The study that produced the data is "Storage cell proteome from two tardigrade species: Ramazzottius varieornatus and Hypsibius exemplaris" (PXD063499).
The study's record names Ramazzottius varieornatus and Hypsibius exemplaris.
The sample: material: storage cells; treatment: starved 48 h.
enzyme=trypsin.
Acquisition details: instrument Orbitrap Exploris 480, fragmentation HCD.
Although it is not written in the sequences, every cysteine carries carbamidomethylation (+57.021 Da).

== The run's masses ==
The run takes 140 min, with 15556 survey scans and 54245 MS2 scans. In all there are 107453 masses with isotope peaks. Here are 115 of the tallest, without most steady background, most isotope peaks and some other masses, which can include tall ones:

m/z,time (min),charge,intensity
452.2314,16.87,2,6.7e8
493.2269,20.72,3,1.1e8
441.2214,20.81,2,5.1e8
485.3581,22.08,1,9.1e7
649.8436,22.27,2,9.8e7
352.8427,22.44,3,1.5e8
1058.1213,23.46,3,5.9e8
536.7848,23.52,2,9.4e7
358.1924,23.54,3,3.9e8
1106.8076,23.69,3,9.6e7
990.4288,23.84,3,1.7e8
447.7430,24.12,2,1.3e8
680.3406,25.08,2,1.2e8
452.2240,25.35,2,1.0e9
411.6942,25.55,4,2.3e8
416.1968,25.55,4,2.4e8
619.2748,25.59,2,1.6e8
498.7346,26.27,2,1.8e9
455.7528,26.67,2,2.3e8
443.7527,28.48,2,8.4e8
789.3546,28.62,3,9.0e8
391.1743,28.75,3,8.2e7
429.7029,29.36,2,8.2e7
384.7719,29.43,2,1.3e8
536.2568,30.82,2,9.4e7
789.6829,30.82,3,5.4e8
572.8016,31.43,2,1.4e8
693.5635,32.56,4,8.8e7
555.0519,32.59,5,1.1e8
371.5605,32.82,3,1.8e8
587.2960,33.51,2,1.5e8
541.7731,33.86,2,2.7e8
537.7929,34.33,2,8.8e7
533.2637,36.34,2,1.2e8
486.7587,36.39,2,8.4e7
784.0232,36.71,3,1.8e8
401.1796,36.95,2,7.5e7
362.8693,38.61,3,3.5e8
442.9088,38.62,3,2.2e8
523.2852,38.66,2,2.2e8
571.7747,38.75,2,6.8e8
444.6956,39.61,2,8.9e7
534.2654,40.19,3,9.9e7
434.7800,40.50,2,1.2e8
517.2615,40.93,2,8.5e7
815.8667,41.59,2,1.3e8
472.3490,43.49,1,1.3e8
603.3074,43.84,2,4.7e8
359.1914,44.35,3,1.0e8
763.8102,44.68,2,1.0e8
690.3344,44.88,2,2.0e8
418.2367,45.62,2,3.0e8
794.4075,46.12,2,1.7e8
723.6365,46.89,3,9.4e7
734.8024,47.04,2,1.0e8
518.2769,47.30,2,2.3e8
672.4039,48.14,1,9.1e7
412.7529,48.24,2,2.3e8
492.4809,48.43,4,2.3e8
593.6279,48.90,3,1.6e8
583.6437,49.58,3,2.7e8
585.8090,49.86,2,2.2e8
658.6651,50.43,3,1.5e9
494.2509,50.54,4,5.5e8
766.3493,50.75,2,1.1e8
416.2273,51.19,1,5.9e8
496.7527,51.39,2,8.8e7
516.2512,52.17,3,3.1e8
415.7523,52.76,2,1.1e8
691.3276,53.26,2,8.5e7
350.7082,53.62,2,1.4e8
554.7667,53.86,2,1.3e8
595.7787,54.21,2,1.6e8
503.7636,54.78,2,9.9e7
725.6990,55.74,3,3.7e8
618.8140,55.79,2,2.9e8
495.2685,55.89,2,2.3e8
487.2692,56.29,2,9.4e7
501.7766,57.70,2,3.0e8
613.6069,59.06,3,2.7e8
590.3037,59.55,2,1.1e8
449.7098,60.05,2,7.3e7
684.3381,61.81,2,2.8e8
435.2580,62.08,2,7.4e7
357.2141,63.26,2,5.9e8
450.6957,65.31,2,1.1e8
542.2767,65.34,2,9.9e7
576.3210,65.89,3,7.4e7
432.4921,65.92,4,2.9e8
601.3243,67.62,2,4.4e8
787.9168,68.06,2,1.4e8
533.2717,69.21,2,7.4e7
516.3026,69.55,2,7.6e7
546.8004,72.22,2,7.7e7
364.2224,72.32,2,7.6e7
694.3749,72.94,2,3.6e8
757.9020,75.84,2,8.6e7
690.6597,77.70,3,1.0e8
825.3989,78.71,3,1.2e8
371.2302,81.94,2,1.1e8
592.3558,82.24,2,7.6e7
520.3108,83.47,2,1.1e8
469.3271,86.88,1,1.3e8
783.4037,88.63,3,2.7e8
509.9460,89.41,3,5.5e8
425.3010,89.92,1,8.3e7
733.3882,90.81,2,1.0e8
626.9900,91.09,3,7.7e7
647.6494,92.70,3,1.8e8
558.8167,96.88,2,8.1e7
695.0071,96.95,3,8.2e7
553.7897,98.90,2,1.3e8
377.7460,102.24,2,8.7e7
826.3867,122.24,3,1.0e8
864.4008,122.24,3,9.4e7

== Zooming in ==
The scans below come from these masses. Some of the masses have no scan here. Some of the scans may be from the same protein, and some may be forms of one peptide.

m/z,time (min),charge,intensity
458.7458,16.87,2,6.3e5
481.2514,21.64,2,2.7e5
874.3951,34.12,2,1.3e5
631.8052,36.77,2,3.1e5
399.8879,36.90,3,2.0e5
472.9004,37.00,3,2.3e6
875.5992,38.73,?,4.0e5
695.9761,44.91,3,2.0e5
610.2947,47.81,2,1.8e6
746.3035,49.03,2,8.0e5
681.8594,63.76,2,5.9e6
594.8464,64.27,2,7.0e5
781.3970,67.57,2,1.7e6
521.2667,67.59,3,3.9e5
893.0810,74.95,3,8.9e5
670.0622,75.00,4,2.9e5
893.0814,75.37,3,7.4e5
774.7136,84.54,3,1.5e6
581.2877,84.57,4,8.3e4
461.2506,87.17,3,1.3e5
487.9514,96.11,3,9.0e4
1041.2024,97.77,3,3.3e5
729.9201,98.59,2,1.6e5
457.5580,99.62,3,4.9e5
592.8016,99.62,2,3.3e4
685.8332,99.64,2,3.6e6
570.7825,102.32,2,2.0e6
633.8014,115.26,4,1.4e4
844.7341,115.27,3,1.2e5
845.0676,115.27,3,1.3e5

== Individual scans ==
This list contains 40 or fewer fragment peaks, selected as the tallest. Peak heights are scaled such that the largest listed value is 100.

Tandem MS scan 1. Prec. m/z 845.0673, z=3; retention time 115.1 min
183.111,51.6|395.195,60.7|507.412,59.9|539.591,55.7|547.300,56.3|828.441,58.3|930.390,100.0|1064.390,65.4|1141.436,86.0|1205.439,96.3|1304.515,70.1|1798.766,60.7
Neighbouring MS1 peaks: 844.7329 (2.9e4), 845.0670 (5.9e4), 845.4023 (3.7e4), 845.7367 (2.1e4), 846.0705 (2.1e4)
Potential peptides:
- TTLEQLAAVTTVVCDSGDFETM[Oxidation]K isolated at M+1 60%
- another sequence or form 40%
Assigned peaks:
ion	m/z
y_3	395.195
b_8	828.441
y_8	930.390
y_10-CH4SO	1141.436
y_10	1205.439
y_11	1304.515

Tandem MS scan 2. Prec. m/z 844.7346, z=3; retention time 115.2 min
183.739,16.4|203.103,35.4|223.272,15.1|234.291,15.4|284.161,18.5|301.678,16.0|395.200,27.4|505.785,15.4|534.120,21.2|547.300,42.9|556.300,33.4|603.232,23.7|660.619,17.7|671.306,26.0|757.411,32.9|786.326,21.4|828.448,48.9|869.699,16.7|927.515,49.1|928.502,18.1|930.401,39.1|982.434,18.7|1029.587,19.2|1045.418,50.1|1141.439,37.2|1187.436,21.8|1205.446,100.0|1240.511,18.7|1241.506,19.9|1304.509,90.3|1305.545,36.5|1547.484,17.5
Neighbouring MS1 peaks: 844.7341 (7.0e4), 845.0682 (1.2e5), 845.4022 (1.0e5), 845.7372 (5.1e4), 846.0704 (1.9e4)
Potential peptides:
- TTLEQLAAVTTVVCDSGDFETM[Oxidation]K 99%
Assigned peaks:
ion	m/z
b_2	203.103
y_3	395.200
y_10^2	603.232
y_5	671.306
b_7	757.411
y_6	786.326
b_8	828.448
b_9	927.515
y_8	930.401
y_9	1045.418
y_10-H2O	1187.436
y_10	1205.446
y_11-CH4SO	1240.511
y_11-CH4SO M+1	1241.506
y_11	1304.509

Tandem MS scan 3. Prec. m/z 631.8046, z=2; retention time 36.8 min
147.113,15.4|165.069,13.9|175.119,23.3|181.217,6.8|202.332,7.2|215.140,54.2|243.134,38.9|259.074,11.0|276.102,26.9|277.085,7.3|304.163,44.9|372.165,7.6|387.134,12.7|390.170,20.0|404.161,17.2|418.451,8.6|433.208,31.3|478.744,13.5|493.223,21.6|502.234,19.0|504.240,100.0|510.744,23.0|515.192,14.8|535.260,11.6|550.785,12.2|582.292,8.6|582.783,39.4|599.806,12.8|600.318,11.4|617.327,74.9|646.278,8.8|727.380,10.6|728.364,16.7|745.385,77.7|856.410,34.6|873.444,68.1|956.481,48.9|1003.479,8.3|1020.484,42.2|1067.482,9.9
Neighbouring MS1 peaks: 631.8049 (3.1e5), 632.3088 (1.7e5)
Potential peptides:
- LEM[Oxidation]QQIAEER 99%
Assigned peaks:
ion	m/z
y_1	175.119
a_2	215.140
b_2	243.134
EM[Oxidation]-H2O internal	259.074
M[Oxidation]Q internal	276.102
EM[Oxidation] internal	277.085
y_2	304.163
b_3-H2O	372.165
b_3	390.170
M[Oxidation]QQ internal	404.161
y_3	433.208
y_8-CH4SO^2	478.744
y_8-NH3^2	502.234
y_4	504.240
y_8^2	510.744
b_5-CH4SO	582.292
precursor-CH4SO^2	599.806
y_5	617.327
y_6-H2O	727.380
y_6-NH3	728.364
y_6	745.385
y_7-NH3	856.410
y_7	873.444
y_8-CH4SO	956.481
y_8	1020.484

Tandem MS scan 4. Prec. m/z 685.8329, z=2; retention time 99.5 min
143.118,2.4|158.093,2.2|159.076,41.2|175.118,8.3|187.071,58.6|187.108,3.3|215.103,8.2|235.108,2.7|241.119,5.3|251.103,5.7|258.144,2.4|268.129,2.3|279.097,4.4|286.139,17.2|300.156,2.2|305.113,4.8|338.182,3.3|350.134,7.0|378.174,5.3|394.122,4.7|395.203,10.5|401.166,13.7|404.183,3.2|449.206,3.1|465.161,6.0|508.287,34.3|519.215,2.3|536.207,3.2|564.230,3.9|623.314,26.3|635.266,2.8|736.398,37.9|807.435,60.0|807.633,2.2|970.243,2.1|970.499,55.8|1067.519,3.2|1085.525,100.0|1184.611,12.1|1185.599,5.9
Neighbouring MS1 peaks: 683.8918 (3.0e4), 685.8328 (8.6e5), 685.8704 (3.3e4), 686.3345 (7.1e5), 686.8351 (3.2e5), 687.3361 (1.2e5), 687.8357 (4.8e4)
Potential peptides:
- DAVDYALDLGYR 99%
Assigned peaks:
ion	m/z
y_1-NH3	158.093
a_2	159.076
y_1	175.118
b_2	187.071
VD-CO internal	187.108
VD internal	215.103
YA internal	235.108
DY-CO internal	251.103
a_3	258.144
b_3-H2O	268.129
DY internal	279.097
b_3	286.139
ALD internal	300.156
y_2	338.182
DYA internal	350.134
y_3-NH3	378.174
y_3	395.203
b_4	401.166
AVDY internal	449.206
y_4	508.287
b_5	564.230
y_5	623.314
b_6	635.266
y_6	736.398
y_7	807.435
y_8	970.499
y_9-H2O	1067.519
y_9	1085.525

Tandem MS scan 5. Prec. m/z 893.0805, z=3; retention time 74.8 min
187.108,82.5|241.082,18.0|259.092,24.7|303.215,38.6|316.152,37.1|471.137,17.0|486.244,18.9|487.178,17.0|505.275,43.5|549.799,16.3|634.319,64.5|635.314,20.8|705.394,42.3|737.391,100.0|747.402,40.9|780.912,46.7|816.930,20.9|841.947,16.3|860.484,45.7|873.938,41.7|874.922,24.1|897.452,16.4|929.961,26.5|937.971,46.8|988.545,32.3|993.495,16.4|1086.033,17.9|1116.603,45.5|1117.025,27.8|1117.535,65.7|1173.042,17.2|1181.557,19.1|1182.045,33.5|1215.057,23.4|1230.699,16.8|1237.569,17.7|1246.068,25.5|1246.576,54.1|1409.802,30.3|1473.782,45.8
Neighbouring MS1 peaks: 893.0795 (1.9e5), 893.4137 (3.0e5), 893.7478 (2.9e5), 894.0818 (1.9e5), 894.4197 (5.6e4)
Potential peptides:
- SVEEDDQQDASPM[Oxidation]IQQLIESDRK 99%
Assigned peaks:
ion	m/z
b_2	187.108
EE-H2O internal	241.082
EE internal	259.092
y_2	303.215
b_3	316.152
DDQQ internal	487.178
y_4	505.275
y_9-H2O^2	549.799
y_5	634.319
y_12-CH4SO^2	705.394
y_12^2	737.391
y_6	747.402
y_13^2	780.912
y_15-CH4SO^2	841.947
y_7	860.484
y_15^2	873.938
y_16^2	937.971
y_8	988.545
y_17-NH3^2	993.495
y_9	1116.603
y_19^2	1117.025
y_19^2 M+1	1117.535
y_20-NH3^2	1173.042
y_20^2	1181.557
y_21-NH3^2	1237.569
y_21^2	1246.068
y_21^2 M+1	1246.576
y_12	1473.782

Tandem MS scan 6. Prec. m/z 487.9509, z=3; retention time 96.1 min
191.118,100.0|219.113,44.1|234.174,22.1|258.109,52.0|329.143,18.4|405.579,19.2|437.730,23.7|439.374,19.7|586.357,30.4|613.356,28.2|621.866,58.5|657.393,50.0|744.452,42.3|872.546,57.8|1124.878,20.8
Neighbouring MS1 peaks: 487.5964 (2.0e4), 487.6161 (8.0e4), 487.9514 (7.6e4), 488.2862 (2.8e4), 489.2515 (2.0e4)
Potential peptides:
- FAADAIKLEELLK isolated at M+1 90%
Assigned peaks:
ion	m/z
a_2	191.118
b_2	219.113
AAD internal	258.109
y_10^2	586.357
y_5-H2O	613.356
y_11^2	621.866
y_12^2	657.393
y_6	744.452
y_7	872.546

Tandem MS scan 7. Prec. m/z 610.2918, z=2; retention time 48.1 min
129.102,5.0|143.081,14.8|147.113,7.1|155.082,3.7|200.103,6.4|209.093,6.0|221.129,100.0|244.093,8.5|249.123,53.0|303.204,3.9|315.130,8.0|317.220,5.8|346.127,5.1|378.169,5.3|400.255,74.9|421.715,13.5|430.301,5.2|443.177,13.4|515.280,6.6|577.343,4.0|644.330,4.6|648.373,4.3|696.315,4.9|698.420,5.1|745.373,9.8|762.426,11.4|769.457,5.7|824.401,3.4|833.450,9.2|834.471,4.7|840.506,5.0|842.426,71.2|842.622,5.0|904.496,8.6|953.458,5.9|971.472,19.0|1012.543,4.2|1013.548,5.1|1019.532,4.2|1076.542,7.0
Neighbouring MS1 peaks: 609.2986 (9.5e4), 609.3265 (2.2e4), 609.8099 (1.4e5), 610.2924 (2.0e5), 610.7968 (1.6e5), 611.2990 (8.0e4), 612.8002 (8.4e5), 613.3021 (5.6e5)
Potential peptides:
- TFEPTEDPGVK 90%
Assigned peaks:
ion	m/z
y_1-H2O	129.102
y_1	147.113
PG internal	155.082
a_2	221.129
b_2	249.123
y_3	303.204
TED internal	346.127
b_3	378.169
y_4	400.255
y_8^2	421.715
PTED internal	443.177
y_5	515.280
y_6	644.330
y_7	745.373
y_8-H2O	824.401
y_8	842.426
y_9-H2O	953.458
y_9	971.472

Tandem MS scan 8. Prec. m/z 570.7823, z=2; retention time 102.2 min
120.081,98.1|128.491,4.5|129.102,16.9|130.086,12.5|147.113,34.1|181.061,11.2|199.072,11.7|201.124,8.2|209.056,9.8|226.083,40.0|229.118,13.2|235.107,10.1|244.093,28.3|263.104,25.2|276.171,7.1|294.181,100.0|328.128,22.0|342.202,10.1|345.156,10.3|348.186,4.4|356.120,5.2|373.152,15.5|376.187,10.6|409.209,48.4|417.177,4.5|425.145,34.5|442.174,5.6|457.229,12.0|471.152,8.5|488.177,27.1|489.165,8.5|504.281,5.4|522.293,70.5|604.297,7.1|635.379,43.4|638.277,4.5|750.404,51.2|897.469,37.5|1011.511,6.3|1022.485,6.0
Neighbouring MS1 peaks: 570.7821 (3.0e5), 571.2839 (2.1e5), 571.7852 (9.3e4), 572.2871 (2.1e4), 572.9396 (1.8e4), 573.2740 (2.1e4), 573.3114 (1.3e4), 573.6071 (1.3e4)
Potential peptides:
- ENFDILDFK 99%
Assigned peaks:
ion	m/z
immonium F	120.081
y_1-H2O	129.102
y_1-NH3	130.086
y_1	147.113
DI-CO internal	201.124
b_2-H2O	226.083
DI internal	229.118
FD-CO internal	235.107
b_2	244.093
FD internal	263.104
y_2-H2O	276.171
y_2	294.181
DIL internal	342.202
b_3-H2O	373.152
FDI internal	376.187
y_3	409.209
DILD internal	457.229
b_4-H2O	488.177
b_4-NH3	489.165
y_4-H2O	504.281
y_4	522.293
y_5	635.379
y_6	750.404
y_7	897.469
y_8	1011.511

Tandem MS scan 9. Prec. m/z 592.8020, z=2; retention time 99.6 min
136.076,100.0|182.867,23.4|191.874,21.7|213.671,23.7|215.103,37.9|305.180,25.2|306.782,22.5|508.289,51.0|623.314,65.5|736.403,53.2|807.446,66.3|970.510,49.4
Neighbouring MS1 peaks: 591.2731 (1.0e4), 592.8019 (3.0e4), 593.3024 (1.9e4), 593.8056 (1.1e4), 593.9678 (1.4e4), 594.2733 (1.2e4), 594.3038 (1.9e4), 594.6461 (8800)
Compared with scan 4, the neutral mass is about 186.06 Da lighter. The two peak together, so the shorter may have broken off the longer in the ion source. The peaks in common include that scan's y_4, y_5, y_6, y_7 and y_8. Moved by the same mass: that scan's b_4 to 215.103 (b_2 here).
Potential peptides:
- VDYALDLGYR 99%
Assigned peaks:
ion	m/z
immonium Y	136.076
b_2	215.103
y_4	508.289
y_5	623.314
y_6	736.403
y_7	807.446
y_8	970.510

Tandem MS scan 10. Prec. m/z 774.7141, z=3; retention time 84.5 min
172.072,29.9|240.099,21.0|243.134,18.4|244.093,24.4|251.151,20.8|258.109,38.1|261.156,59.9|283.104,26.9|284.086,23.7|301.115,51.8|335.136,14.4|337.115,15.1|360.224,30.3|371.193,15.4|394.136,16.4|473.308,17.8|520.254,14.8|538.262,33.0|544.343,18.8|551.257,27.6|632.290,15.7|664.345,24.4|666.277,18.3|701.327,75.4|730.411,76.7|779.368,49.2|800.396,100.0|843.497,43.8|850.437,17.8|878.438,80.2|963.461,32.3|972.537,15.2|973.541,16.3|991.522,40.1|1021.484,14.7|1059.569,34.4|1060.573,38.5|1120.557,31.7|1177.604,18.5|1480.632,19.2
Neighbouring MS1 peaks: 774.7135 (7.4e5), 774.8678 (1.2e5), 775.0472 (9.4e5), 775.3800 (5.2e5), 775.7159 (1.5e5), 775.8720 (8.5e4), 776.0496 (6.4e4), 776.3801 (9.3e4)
Potential peptides:
- HIDTAYVYGNESEIGEALVNK 99%
Assigned peaks:
ion	m/z
GN internal	172.072
GEA-H2O internal	240.099
EI internal	243.134
NE internal	244.093
b_2	251.151
GEA internal	258.109
y_2	261.156
GNE-H2O internal	283.104
GNE internal	301.115
YGN internal	335.136
y_3	360.224
IGEA internal	371.193
y_4	473.308
b_5-H2O	520.254
b_5	538.262
y_5	544.343
b_11^2	632.290
b_6	701.327
y_7	730.411
b_7	800.396
y_8	843.497
b_8	963.461
y_9	972.537
y_9 M+1	973.541
y_10	1059.569
y_10 M+1	1060.573

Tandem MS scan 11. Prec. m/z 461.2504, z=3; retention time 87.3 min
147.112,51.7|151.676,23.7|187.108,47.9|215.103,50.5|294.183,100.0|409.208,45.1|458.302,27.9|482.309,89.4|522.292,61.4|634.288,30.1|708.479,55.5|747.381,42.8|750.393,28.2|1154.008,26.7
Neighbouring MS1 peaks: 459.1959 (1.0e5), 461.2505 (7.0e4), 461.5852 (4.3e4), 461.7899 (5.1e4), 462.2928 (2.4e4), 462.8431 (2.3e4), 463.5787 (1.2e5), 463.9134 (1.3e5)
Relative to scan 8, the neutral mass is about 241.18 Da heavier. Shared peaks include that scan's y_1, y_2, y_3, y_4 and y_6.
Potential peptides:
- IKENFDILDFK 98%
Assigned peaks:
ion	m/z
y_1	147.112
y_2	294.183
y_3	409.208
y_4	522.292
b_6	747.381
y_6	750.393

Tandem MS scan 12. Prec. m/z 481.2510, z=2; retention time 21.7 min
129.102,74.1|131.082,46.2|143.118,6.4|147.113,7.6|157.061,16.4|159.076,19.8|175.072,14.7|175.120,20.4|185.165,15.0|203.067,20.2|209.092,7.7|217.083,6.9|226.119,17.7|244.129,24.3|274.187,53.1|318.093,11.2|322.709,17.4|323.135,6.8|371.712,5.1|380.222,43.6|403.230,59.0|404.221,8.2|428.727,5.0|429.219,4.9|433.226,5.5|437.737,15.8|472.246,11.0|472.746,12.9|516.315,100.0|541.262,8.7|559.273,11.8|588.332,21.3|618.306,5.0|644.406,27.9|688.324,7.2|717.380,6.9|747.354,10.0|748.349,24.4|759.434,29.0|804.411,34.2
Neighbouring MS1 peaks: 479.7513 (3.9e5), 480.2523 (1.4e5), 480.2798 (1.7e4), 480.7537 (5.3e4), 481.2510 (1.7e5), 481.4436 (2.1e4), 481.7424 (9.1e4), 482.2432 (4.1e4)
Potential peptides:
- SDDKIEVR 99%
Assigned peaks:
ion	m/z
a_2	175.072
y_1	175.120
b_2	203.067
DK internal	244.129
y_2	274.187
b_3	318.093
y_5^2	322.709
y_6-NH3^2	371.712
y_6^2	380.222
y_3	403.230
y_7-H2O^2	428.727
y_7-NH3^2	429.219
y_7^2	437.737
precursor-H2O^2	472.246
precursor-NH3^2	472.746
y_4	516.315
b_5-H2O	541.262
b_5	559.273
y_5	644.406
b_6	688.324
y_6	759.434

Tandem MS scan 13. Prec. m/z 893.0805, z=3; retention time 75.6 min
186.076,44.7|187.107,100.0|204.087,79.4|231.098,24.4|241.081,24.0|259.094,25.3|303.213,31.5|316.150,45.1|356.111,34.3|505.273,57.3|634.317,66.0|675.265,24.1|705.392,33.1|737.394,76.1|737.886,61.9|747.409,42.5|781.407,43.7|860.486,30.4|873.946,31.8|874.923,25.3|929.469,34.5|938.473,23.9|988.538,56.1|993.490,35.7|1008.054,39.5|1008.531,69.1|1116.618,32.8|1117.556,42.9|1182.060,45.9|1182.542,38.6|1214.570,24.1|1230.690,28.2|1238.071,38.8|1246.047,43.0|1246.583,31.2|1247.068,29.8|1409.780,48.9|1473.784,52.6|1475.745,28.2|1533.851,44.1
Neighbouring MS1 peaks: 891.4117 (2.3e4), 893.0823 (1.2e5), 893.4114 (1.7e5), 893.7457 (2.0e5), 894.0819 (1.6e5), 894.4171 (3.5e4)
The same precursor as scan 5. Shared peaks include scan 5's y_6, y_7, y_8, y_9, y_12, y_12^2, y_15^2 and y_21^2.
Potential peptides:
- SVEEDDQQDASPM[Oxidation]IQQLIESDRK 99%
Assigned peaks:
ion	m/z
b_2	187.107
EE-CO internal	231.098
EE-H2O internal	241.081
EE internal	259.094
y_2	303.213
b_3	316.150
y_4	505.273
y_5	634.317
y_12-CH4SO^2	705.392
y_12^2	737.394
y_6	747.409
y_7	860.486
y_15^2	873.946
y_16-NH3^2	929.469
y_8	988.538
y_17-NH3^2	993.490
y_9	1116.618
y_21^2	1246.047
y_12-CH4SO	1409.780
y_12	1473.784

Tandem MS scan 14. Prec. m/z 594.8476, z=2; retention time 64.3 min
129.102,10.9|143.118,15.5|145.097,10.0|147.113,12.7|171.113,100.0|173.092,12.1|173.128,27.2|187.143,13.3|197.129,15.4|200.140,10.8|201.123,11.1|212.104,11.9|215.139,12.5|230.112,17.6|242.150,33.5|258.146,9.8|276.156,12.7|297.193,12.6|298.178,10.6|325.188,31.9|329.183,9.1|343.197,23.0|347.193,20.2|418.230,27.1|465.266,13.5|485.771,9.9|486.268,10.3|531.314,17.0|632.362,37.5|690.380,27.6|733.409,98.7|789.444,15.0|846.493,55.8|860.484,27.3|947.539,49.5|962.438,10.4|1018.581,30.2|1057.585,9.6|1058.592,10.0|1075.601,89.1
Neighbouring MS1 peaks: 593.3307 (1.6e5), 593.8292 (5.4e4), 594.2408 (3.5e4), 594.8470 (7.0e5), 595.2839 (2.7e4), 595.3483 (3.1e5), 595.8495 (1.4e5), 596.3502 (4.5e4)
Potential peptides:
- IGATLTTLAAEK 99%
Assigned peaks:
ion	m/z
y_1-H2O	129.102
a_2	143.118
AT-CO internal	145.097
y_1	147.113
b_2	171.113
AT internal	173.092
TL-CO internal	187.143
TL-H2O internal	197.129
GAT-H2O internal	212.104
TL internal	215.139
GAT internal	230.112
b_3	242.150
y_2-H2O	258.146
y_2	276.156
b_4-H2O	325.188
y_3-H2O	329.183
b_4	343.197
y_3	347.193
y_4	418.230
y_9-H2O^2	465.266
y_5	531.314
y_6	632.362
y_7	733.409
y_8	846.493
y_9	947.539
y_10	1018.581
y_11-H2O	1057.585
y_11-H2O M+1	1058.592
y_11	1075.601

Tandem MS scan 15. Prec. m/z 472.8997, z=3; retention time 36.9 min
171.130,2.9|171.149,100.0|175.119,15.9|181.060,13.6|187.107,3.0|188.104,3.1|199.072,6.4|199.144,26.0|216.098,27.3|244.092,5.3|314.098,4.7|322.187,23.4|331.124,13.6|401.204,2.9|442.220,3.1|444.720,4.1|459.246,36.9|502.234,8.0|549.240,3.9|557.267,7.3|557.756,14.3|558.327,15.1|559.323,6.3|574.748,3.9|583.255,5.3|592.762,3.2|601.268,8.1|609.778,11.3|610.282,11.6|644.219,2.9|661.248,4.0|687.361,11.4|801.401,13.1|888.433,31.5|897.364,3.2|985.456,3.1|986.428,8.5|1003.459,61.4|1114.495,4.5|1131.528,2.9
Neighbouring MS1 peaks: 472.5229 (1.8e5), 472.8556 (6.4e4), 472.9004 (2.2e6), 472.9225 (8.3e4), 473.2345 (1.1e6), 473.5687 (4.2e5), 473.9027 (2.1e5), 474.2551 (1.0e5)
Potential peptides:
- VVSQDSNEVHFR 99%
Assigned peaks:
ion	m/z
a_2	171.149
y_1	175.119
VS internal	187.107
SQ-CO internal	188.104
b_2	199.144
SQ internal	216.098
QD internal	244.092
y_2	322.187
SQD internal	331.124
y_6^2	401.204
y_3-NH3	442.220
y_7^2	444.720
y_3	459.246
y_8^2	502.234
y_9-NH3^2	557.756
y_10-NH3^2	601.268
y_10^2	609.778
y_10^2 M+1	610.282
y_5	687.361
y_6	801.401
y_7	888.433
y_8-H2O	985.456
y_8-NH3	986.428
y_8	1003.459
y_9-NH3	1114.495
y_9	1131.528

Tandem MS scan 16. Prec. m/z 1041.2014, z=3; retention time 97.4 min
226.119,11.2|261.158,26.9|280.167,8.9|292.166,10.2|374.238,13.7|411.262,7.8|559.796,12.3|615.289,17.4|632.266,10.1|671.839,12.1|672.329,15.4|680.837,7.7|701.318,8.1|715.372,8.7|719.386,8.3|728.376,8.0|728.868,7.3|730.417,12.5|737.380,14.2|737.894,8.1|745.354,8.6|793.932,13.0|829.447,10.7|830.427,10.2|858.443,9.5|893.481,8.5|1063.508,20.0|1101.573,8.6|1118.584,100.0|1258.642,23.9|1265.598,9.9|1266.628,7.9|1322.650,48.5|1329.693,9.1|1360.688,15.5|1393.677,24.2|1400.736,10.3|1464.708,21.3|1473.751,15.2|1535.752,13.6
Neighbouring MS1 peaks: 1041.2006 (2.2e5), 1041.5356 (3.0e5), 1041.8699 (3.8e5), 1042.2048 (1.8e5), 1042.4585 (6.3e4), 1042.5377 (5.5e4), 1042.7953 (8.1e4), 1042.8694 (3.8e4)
Potential peptides:
- AYKPTDATTNPSLILAAAGM[Oxidation]PQYNELINK 90%
Assigned peaks:
ion	m/z
PQ internal	226.119
y_2	261.158
YK internal	292.166
y_3	374.238
PSLI internal	411.262
y_9^2	559.796
b_12-H2O^2	615.289
PQYNE internal	632.266
b_13-H2O^2	671.839
b_13-NH3^2	672.329
b_13^2	680.837
b_14-H2O^2	728.376
b_14-NH3^2	728.868
y_6	730.417
b_14^2	737.380
PQYNEL internal	745.354
b_15^2	793.932
b_16^2	829.447
y_7	893.481
b_10	1063.508
y_9-NH3	1101.573
y_9	1118.584
y_11-CH4SO	1258.642
y_10	1265.598
y_11	1322.650
b_13	1360.688
y_12	1393.677
y_13	1464.708
b_14	1473.751
y_14	1535.752

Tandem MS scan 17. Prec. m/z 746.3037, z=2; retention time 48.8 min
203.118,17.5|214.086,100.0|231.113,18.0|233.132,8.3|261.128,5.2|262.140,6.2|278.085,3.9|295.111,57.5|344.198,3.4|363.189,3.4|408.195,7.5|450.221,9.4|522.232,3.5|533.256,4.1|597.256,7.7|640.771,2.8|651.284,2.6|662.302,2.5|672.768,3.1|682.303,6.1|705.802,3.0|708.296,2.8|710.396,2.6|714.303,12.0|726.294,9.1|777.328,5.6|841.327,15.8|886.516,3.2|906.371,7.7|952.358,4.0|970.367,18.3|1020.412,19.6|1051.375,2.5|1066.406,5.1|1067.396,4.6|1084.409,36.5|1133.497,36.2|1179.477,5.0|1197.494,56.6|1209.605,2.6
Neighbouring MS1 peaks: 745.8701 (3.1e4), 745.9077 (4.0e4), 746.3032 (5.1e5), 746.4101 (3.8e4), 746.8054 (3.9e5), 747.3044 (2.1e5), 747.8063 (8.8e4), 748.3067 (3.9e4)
Potential peptides:
- FM[Oxidation]LNEDEM[Oxidation]STDK 99%
Assigned peaks:
ion	m/z
b_2-CH4SO	231.113
M[Oxidation]L-CO internal	233.132
M[Oxidation]L internal	261.128
y_2	262.140
b_2	295.111
b_3-CH4SO	344.198
y_3	363.189
b_3	408.195
y_4	450.221
b_4	522.232
y_5-CH4SO	533.256
y_5	597.256
y_11-CH4SO^2	640.771
b_5	651.284
y_6-CH4SO	662.302
y_11^2	672.768
precursor-CH4SO^2	714.303
y_6	726.294
y_7-CH4SO	777.328
y_7	841.327
y_8-CH4SO	906.371
y_8-H2O	952.358
y_8	970.367
y_9-CH4SO	1020.412
y_9-H2O	1066.406
y_9	1084.409
y_10-CH4SO	1133.497
y_10-H2O	1179.477
y_10	1197.494

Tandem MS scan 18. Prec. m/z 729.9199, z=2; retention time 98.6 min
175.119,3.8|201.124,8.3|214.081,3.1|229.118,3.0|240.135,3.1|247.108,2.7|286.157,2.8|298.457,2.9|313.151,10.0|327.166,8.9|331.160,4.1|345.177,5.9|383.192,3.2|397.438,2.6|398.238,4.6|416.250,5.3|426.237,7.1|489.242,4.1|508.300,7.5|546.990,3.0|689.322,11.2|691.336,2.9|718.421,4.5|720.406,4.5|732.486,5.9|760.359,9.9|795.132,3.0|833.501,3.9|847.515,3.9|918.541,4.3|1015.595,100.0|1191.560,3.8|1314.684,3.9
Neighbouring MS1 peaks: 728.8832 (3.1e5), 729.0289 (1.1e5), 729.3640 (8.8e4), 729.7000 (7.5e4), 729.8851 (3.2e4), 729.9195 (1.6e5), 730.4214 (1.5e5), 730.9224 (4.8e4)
Potential peptides:
- LSGSVPADVVFVIR 99%
Assigned peaks:
ion	m/z
y_1	175.119
b_2	201.124
b_3-H2O	240.135
b_4-H2O	327.166
SGSV internal	331.160
b_4	345.177
VPAD internal	383.192
b_5-H2O	426.237
y_9^2	508.300
y_8	918.541
y_9	1015.595

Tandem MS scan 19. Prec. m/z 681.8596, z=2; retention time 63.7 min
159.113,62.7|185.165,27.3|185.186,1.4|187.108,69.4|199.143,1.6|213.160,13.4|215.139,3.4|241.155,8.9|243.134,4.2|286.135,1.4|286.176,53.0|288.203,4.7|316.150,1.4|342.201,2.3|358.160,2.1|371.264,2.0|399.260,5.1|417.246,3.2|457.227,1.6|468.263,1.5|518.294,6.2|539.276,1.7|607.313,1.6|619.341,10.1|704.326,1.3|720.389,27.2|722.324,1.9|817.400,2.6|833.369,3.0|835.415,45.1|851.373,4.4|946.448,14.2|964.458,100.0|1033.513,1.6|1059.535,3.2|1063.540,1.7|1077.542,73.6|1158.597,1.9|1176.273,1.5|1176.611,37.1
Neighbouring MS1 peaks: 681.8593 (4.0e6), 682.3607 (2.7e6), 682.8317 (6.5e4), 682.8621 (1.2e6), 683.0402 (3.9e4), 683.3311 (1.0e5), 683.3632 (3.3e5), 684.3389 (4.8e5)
Potential peptides:
- SVVIEDTTTERI 99%
Assigned peaks:
ion	m/z
a_2	159.113
VI-CO internal	185.165
b_2	187.108
VV internal	199.143
VI internal	213.160
IE-CO internal	215.139
IE internal	243.134
b_3	286.176
y_2	288.203
VIE internal	342.201
IED internal	358.160
a_4	371.264
b_4	399.260
y_3	417.246
VIED internal	457.227
y_4	518.294
y_9^2	539.276
y_5	619.341
y_6	720.389
y_7-H2O	817.400
y_7	835.415
y_8-H2O	946.448
y_8	964.458
y_9-H2O	1059.535
y_9	1077.542
y_10-H2O	1158.597
y_10	1176.611

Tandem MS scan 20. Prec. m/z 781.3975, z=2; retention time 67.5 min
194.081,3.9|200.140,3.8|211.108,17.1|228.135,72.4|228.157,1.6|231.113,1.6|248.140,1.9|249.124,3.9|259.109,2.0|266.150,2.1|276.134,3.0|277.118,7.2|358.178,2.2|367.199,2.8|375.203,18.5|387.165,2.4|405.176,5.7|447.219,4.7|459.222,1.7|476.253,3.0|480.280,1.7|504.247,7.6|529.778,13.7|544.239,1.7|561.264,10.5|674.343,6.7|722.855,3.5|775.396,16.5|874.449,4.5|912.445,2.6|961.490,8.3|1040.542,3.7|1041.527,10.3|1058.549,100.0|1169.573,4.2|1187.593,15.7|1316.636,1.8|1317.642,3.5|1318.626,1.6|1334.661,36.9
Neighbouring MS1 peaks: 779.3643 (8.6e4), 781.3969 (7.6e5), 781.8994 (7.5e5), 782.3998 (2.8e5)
Potential peptides:
- VQFEPSVTLNNGEK 99%
Assigned peaks:
ion	m/z
a_2	200.140
b_2-NH3	211.108
b_2	228.135
QF-CO internal	248.140
FE-CO internal	249.124
FE-H2O internal	259.109
QF internal	276.134
FE internal	277.118
b_3-NH3	358.178
b_3	375.203
QFE-H2O internal	387.165
QFE internal	405.176
y_4	447.219
a_4	476.253
b_4	504.247
y_10^2	529.778
y_5-NH3	544.239
y_5	561.264
y_6	674.343
y_13-H2O^2	722.855
y_7	775.396
y_9	961.490
y_10-H2O	1040.542
y_10-NH3	1041.527
y_10	1058.549
y_11-H2O	1169.573
y_11	1187.593
y_12-NH3	1317.642
y_12	1334.661

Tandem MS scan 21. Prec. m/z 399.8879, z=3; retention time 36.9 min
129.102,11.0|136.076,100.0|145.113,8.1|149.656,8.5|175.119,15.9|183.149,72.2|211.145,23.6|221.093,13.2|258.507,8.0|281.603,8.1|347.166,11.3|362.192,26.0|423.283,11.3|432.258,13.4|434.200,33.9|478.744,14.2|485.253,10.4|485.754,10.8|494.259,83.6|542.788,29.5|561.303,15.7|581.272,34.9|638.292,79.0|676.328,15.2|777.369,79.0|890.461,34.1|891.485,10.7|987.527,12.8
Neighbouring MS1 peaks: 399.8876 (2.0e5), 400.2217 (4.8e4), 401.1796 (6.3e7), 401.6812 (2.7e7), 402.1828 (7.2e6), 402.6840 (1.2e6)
Potential peptides:
- LPPLTDEERK 99%
Assigned peaks:
ion	m/z
y_1-H2O	129.102
a_2	183.149
b_2	211.145
y_9^3	362.192
y_3	432.258
y_8-H2O^2	485.253
y_8-NH3^2	485.754
y_8^2	494.259
y_9^2	542.788
y_4	561.303
y_5	676.328
y_6	777.369
y_7	890.461
y_8	987.527

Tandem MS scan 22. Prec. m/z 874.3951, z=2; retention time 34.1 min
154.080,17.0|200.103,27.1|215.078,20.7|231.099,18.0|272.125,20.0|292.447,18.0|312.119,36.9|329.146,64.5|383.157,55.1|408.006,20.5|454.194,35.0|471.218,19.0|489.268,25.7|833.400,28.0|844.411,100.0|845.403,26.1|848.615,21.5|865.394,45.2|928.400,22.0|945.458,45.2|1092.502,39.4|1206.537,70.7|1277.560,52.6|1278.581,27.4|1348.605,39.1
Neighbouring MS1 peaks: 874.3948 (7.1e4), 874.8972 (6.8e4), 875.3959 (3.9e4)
Potential peptides:
- QAEAAANM[Oxidation]TPEEAAAEK 99%
Assigned peaks:
ion	m/z
b_2	200.103
AEA internal	272.125
b_3-NH3	312.119
b_3	329.146
b_4-NH3	383.157
b_5-NH3	454.194
b_5	471.218
y_5	489.268
y_8	844.411
precursor-H2O^2	865.394
y_9	945.458
y_10	1092.502
y_11	1206.537
y_12	1277.560
y_13	1348.605

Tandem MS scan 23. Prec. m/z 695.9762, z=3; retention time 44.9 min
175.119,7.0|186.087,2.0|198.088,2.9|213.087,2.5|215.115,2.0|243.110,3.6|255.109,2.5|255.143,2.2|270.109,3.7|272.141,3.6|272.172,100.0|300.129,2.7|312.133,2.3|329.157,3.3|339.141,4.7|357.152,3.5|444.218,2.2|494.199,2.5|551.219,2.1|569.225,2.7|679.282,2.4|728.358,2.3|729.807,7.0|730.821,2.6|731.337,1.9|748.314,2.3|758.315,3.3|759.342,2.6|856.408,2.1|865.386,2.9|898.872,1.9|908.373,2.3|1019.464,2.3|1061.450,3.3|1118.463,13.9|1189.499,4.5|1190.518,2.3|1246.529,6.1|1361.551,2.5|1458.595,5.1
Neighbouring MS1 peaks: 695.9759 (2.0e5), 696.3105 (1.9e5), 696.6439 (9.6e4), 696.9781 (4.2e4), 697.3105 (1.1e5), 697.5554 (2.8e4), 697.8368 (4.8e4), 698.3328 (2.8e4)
Potential peptides:
- GGAGGGPDGAGGGAQYQFHGDPR 99%
Assigned peaks:
ion	m/z
y_1	175.119
b_3	186.087
PD internal	213.087
a_4	215.115
b_4	243.110
y_2-NH3	255.143
GPD internal	270.109
y_2	272.172
b_5	300.129
a_6	329.157
b_6-H2O	339.141
b_6	357.152
y_4	444.218
b_8-H2O	551.219
b_8	569.225
b_10-H2O	679.282
y_6	728.358
y_15^2	759.342
y_7	856.408
y_17^2	865.386
b_21-H2O^2	898.872
y_8	1019.464

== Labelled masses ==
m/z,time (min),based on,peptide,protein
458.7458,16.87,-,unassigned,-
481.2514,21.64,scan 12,SDDKIEVR,Transaldolase (A0A1D1W6Q8)
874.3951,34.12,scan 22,QAEAAANM[Oxidation]TPEEAAAEK,Uncharacterized protein (A0A1D1VYK0)
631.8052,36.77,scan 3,LEM[Oxidation]QQIAEER,UBX domain-containing protein (A0A1D1VWA7)
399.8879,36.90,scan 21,LPPLTDEERK,UBX domain-containing protein (A0A1D1VWA7)
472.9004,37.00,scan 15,VVSQDSNEVHFR,Small ubiquitin-related modifier (A0A1D1V6S6)
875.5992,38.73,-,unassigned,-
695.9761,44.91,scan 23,GGAGGGPDGAGGGAQYQFHGDPR,DnaJ homolog subfamily B member 13 (A0A1D1V9Y9)
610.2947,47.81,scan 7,TFEPTEDPGVK,Transaldolase (A0A1D1W6Q8)
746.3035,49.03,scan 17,FM[Oxidation]LNEDEM[Oxidation]STDK,Transaldolase (A0A1D1W6Q8)
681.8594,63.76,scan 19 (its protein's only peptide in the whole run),SVVIEDTTTERI,Nose resistant-to-fluoxetine protein N-terminal domain-containing protein (A0A1D1UGR7) (rests on one peptide)
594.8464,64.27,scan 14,IGATLTTLAAEK,Uncharacterized protein (A0A1D1VYK0)
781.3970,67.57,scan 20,VQFEPSVTLNNGEK,NADP-dependent oxidoreductase domain-containing protein (A0A1D1W774)
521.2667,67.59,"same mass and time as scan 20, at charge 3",VQFEPSVTLNNGEK,NADP-dependent oxidoreductase domain-containing protein (A0A1D1W774)
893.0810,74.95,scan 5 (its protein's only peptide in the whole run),SVEEDDQQDASPM[Oxidation]IQQLIESDRK,Uncharacterized protein (A0A1D1UWP9) (rests on one peptide)
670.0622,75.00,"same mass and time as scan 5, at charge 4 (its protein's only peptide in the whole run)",SVEEDDQQDASPM[Oxidation]IQQLIESDRK,Uncharacterized protein (A0A1D1UWP9) (rests on one peptide)
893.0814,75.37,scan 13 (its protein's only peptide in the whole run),SVEEDDQQDASPM[Oxidation]IQQLIESDRK,Uncharacterized protein (A0A1D1UWP9) (rests on one peptide)
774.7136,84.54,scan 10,HIDTAYVYGNESEIGEALVNK,NADP-dependent oxidoreductase domain-containing protein (A0A1D1W774)
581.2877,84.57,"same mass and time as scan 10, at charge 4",HIDTAYVYGNESEIGEALVNK,NADP-dependent oxidoreductase domain-containing protein (A0A1D1W774)
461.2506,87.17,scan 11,IKENFDILDFK,NADP-dependent oxidoreductase domain-containing protein (A0A1D1W774)
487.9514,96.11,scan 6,FAADAIKLEELLK isolated at M+1,Transaldolase (A0A1D1W6Q8)
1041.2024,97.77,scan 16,AYKPTDATTNPSLILAAAGM[Oxidation]PQYNELINK,Transaldolase (A0A1D1W6Q8)
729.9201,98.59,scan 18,LSGSVPADVVFVIR,DnaJ homolog subfamily B member 13 (A0A1D1V9Y9)
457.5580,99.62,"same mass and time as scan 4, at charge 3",DAVDYALDLGYR,NADP-dependent oxidoreductase domain-containing protein (A0A1D1W774)
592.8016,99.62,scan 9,VDYALDLGYR,NADP-dependent oxidoreductase domain-containing protein (A0A1D1W774)
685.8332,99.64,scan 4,DAVDYALDLGYR,NADP-dependent oxidoreductase domain-containing protein (A0A1D1W774)
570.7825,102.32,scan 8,ENFDILDFK,NADP-dependent oxidoreductase domain-containing protein (A0A1D1W774)
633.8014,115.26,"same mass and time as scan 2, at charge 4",TTLEQLAAVTTVVCDSGDFETM[Oxidation]K,Transaldolase (A0A1D1W6Q8)
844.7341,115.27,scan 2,TTLEQLAAVTTVVCDSGDFETM[Oxidation]K,Transaldolase (A0A1D1W6Q8)
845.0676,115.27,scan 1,TTLEQLAAVTTVVCDSGDFETM[Oxidation]K isolated at M+1 (uncertain),"Transaldolase (A0A1D1W6Q8), if the peptide is right"

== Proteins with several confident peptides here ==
- Scans 2, 6, 7, 12, 16 and 17: 6 peptides of Transaldolase (RvY_18697-1, A0A1D1W6Q8). These scans cover residues 29-80, 221-231, 282-289, 312-323 and 331-343 of its 349 residues. Scan 1 may belong here too.
- Scans 3 and 21: 2 peptides of UBX domain-containing protein (RvY_13405-1, A0A1D1VWA7). These scans cover residues 66-75 and 124-133 of its 274 residues.
- Scans 4, 8, 9, 10, 11 and 20: 6 peptides of NADP-dependent oxidoreductase domain-containing protein (RvY_16828-1, A0A1D1W774). These scans cover residues 2-15, 33-65 and 273-283 of its 319 residues.
- Scans 14 and 22: 2 peptides of Uncharacterized protein (RvY_15560-1, A0A1D1VYK0). These scans cover residues 90-106 and 194-205 of its 249 residues.
- Scans 18 and 23: 2 peptides of DnaJ homolog subfamily B member 13 (RvY_09597-1, A0A1D1V9Y9). These scans cover residues 74-96 and 231-244 of its 347 residues.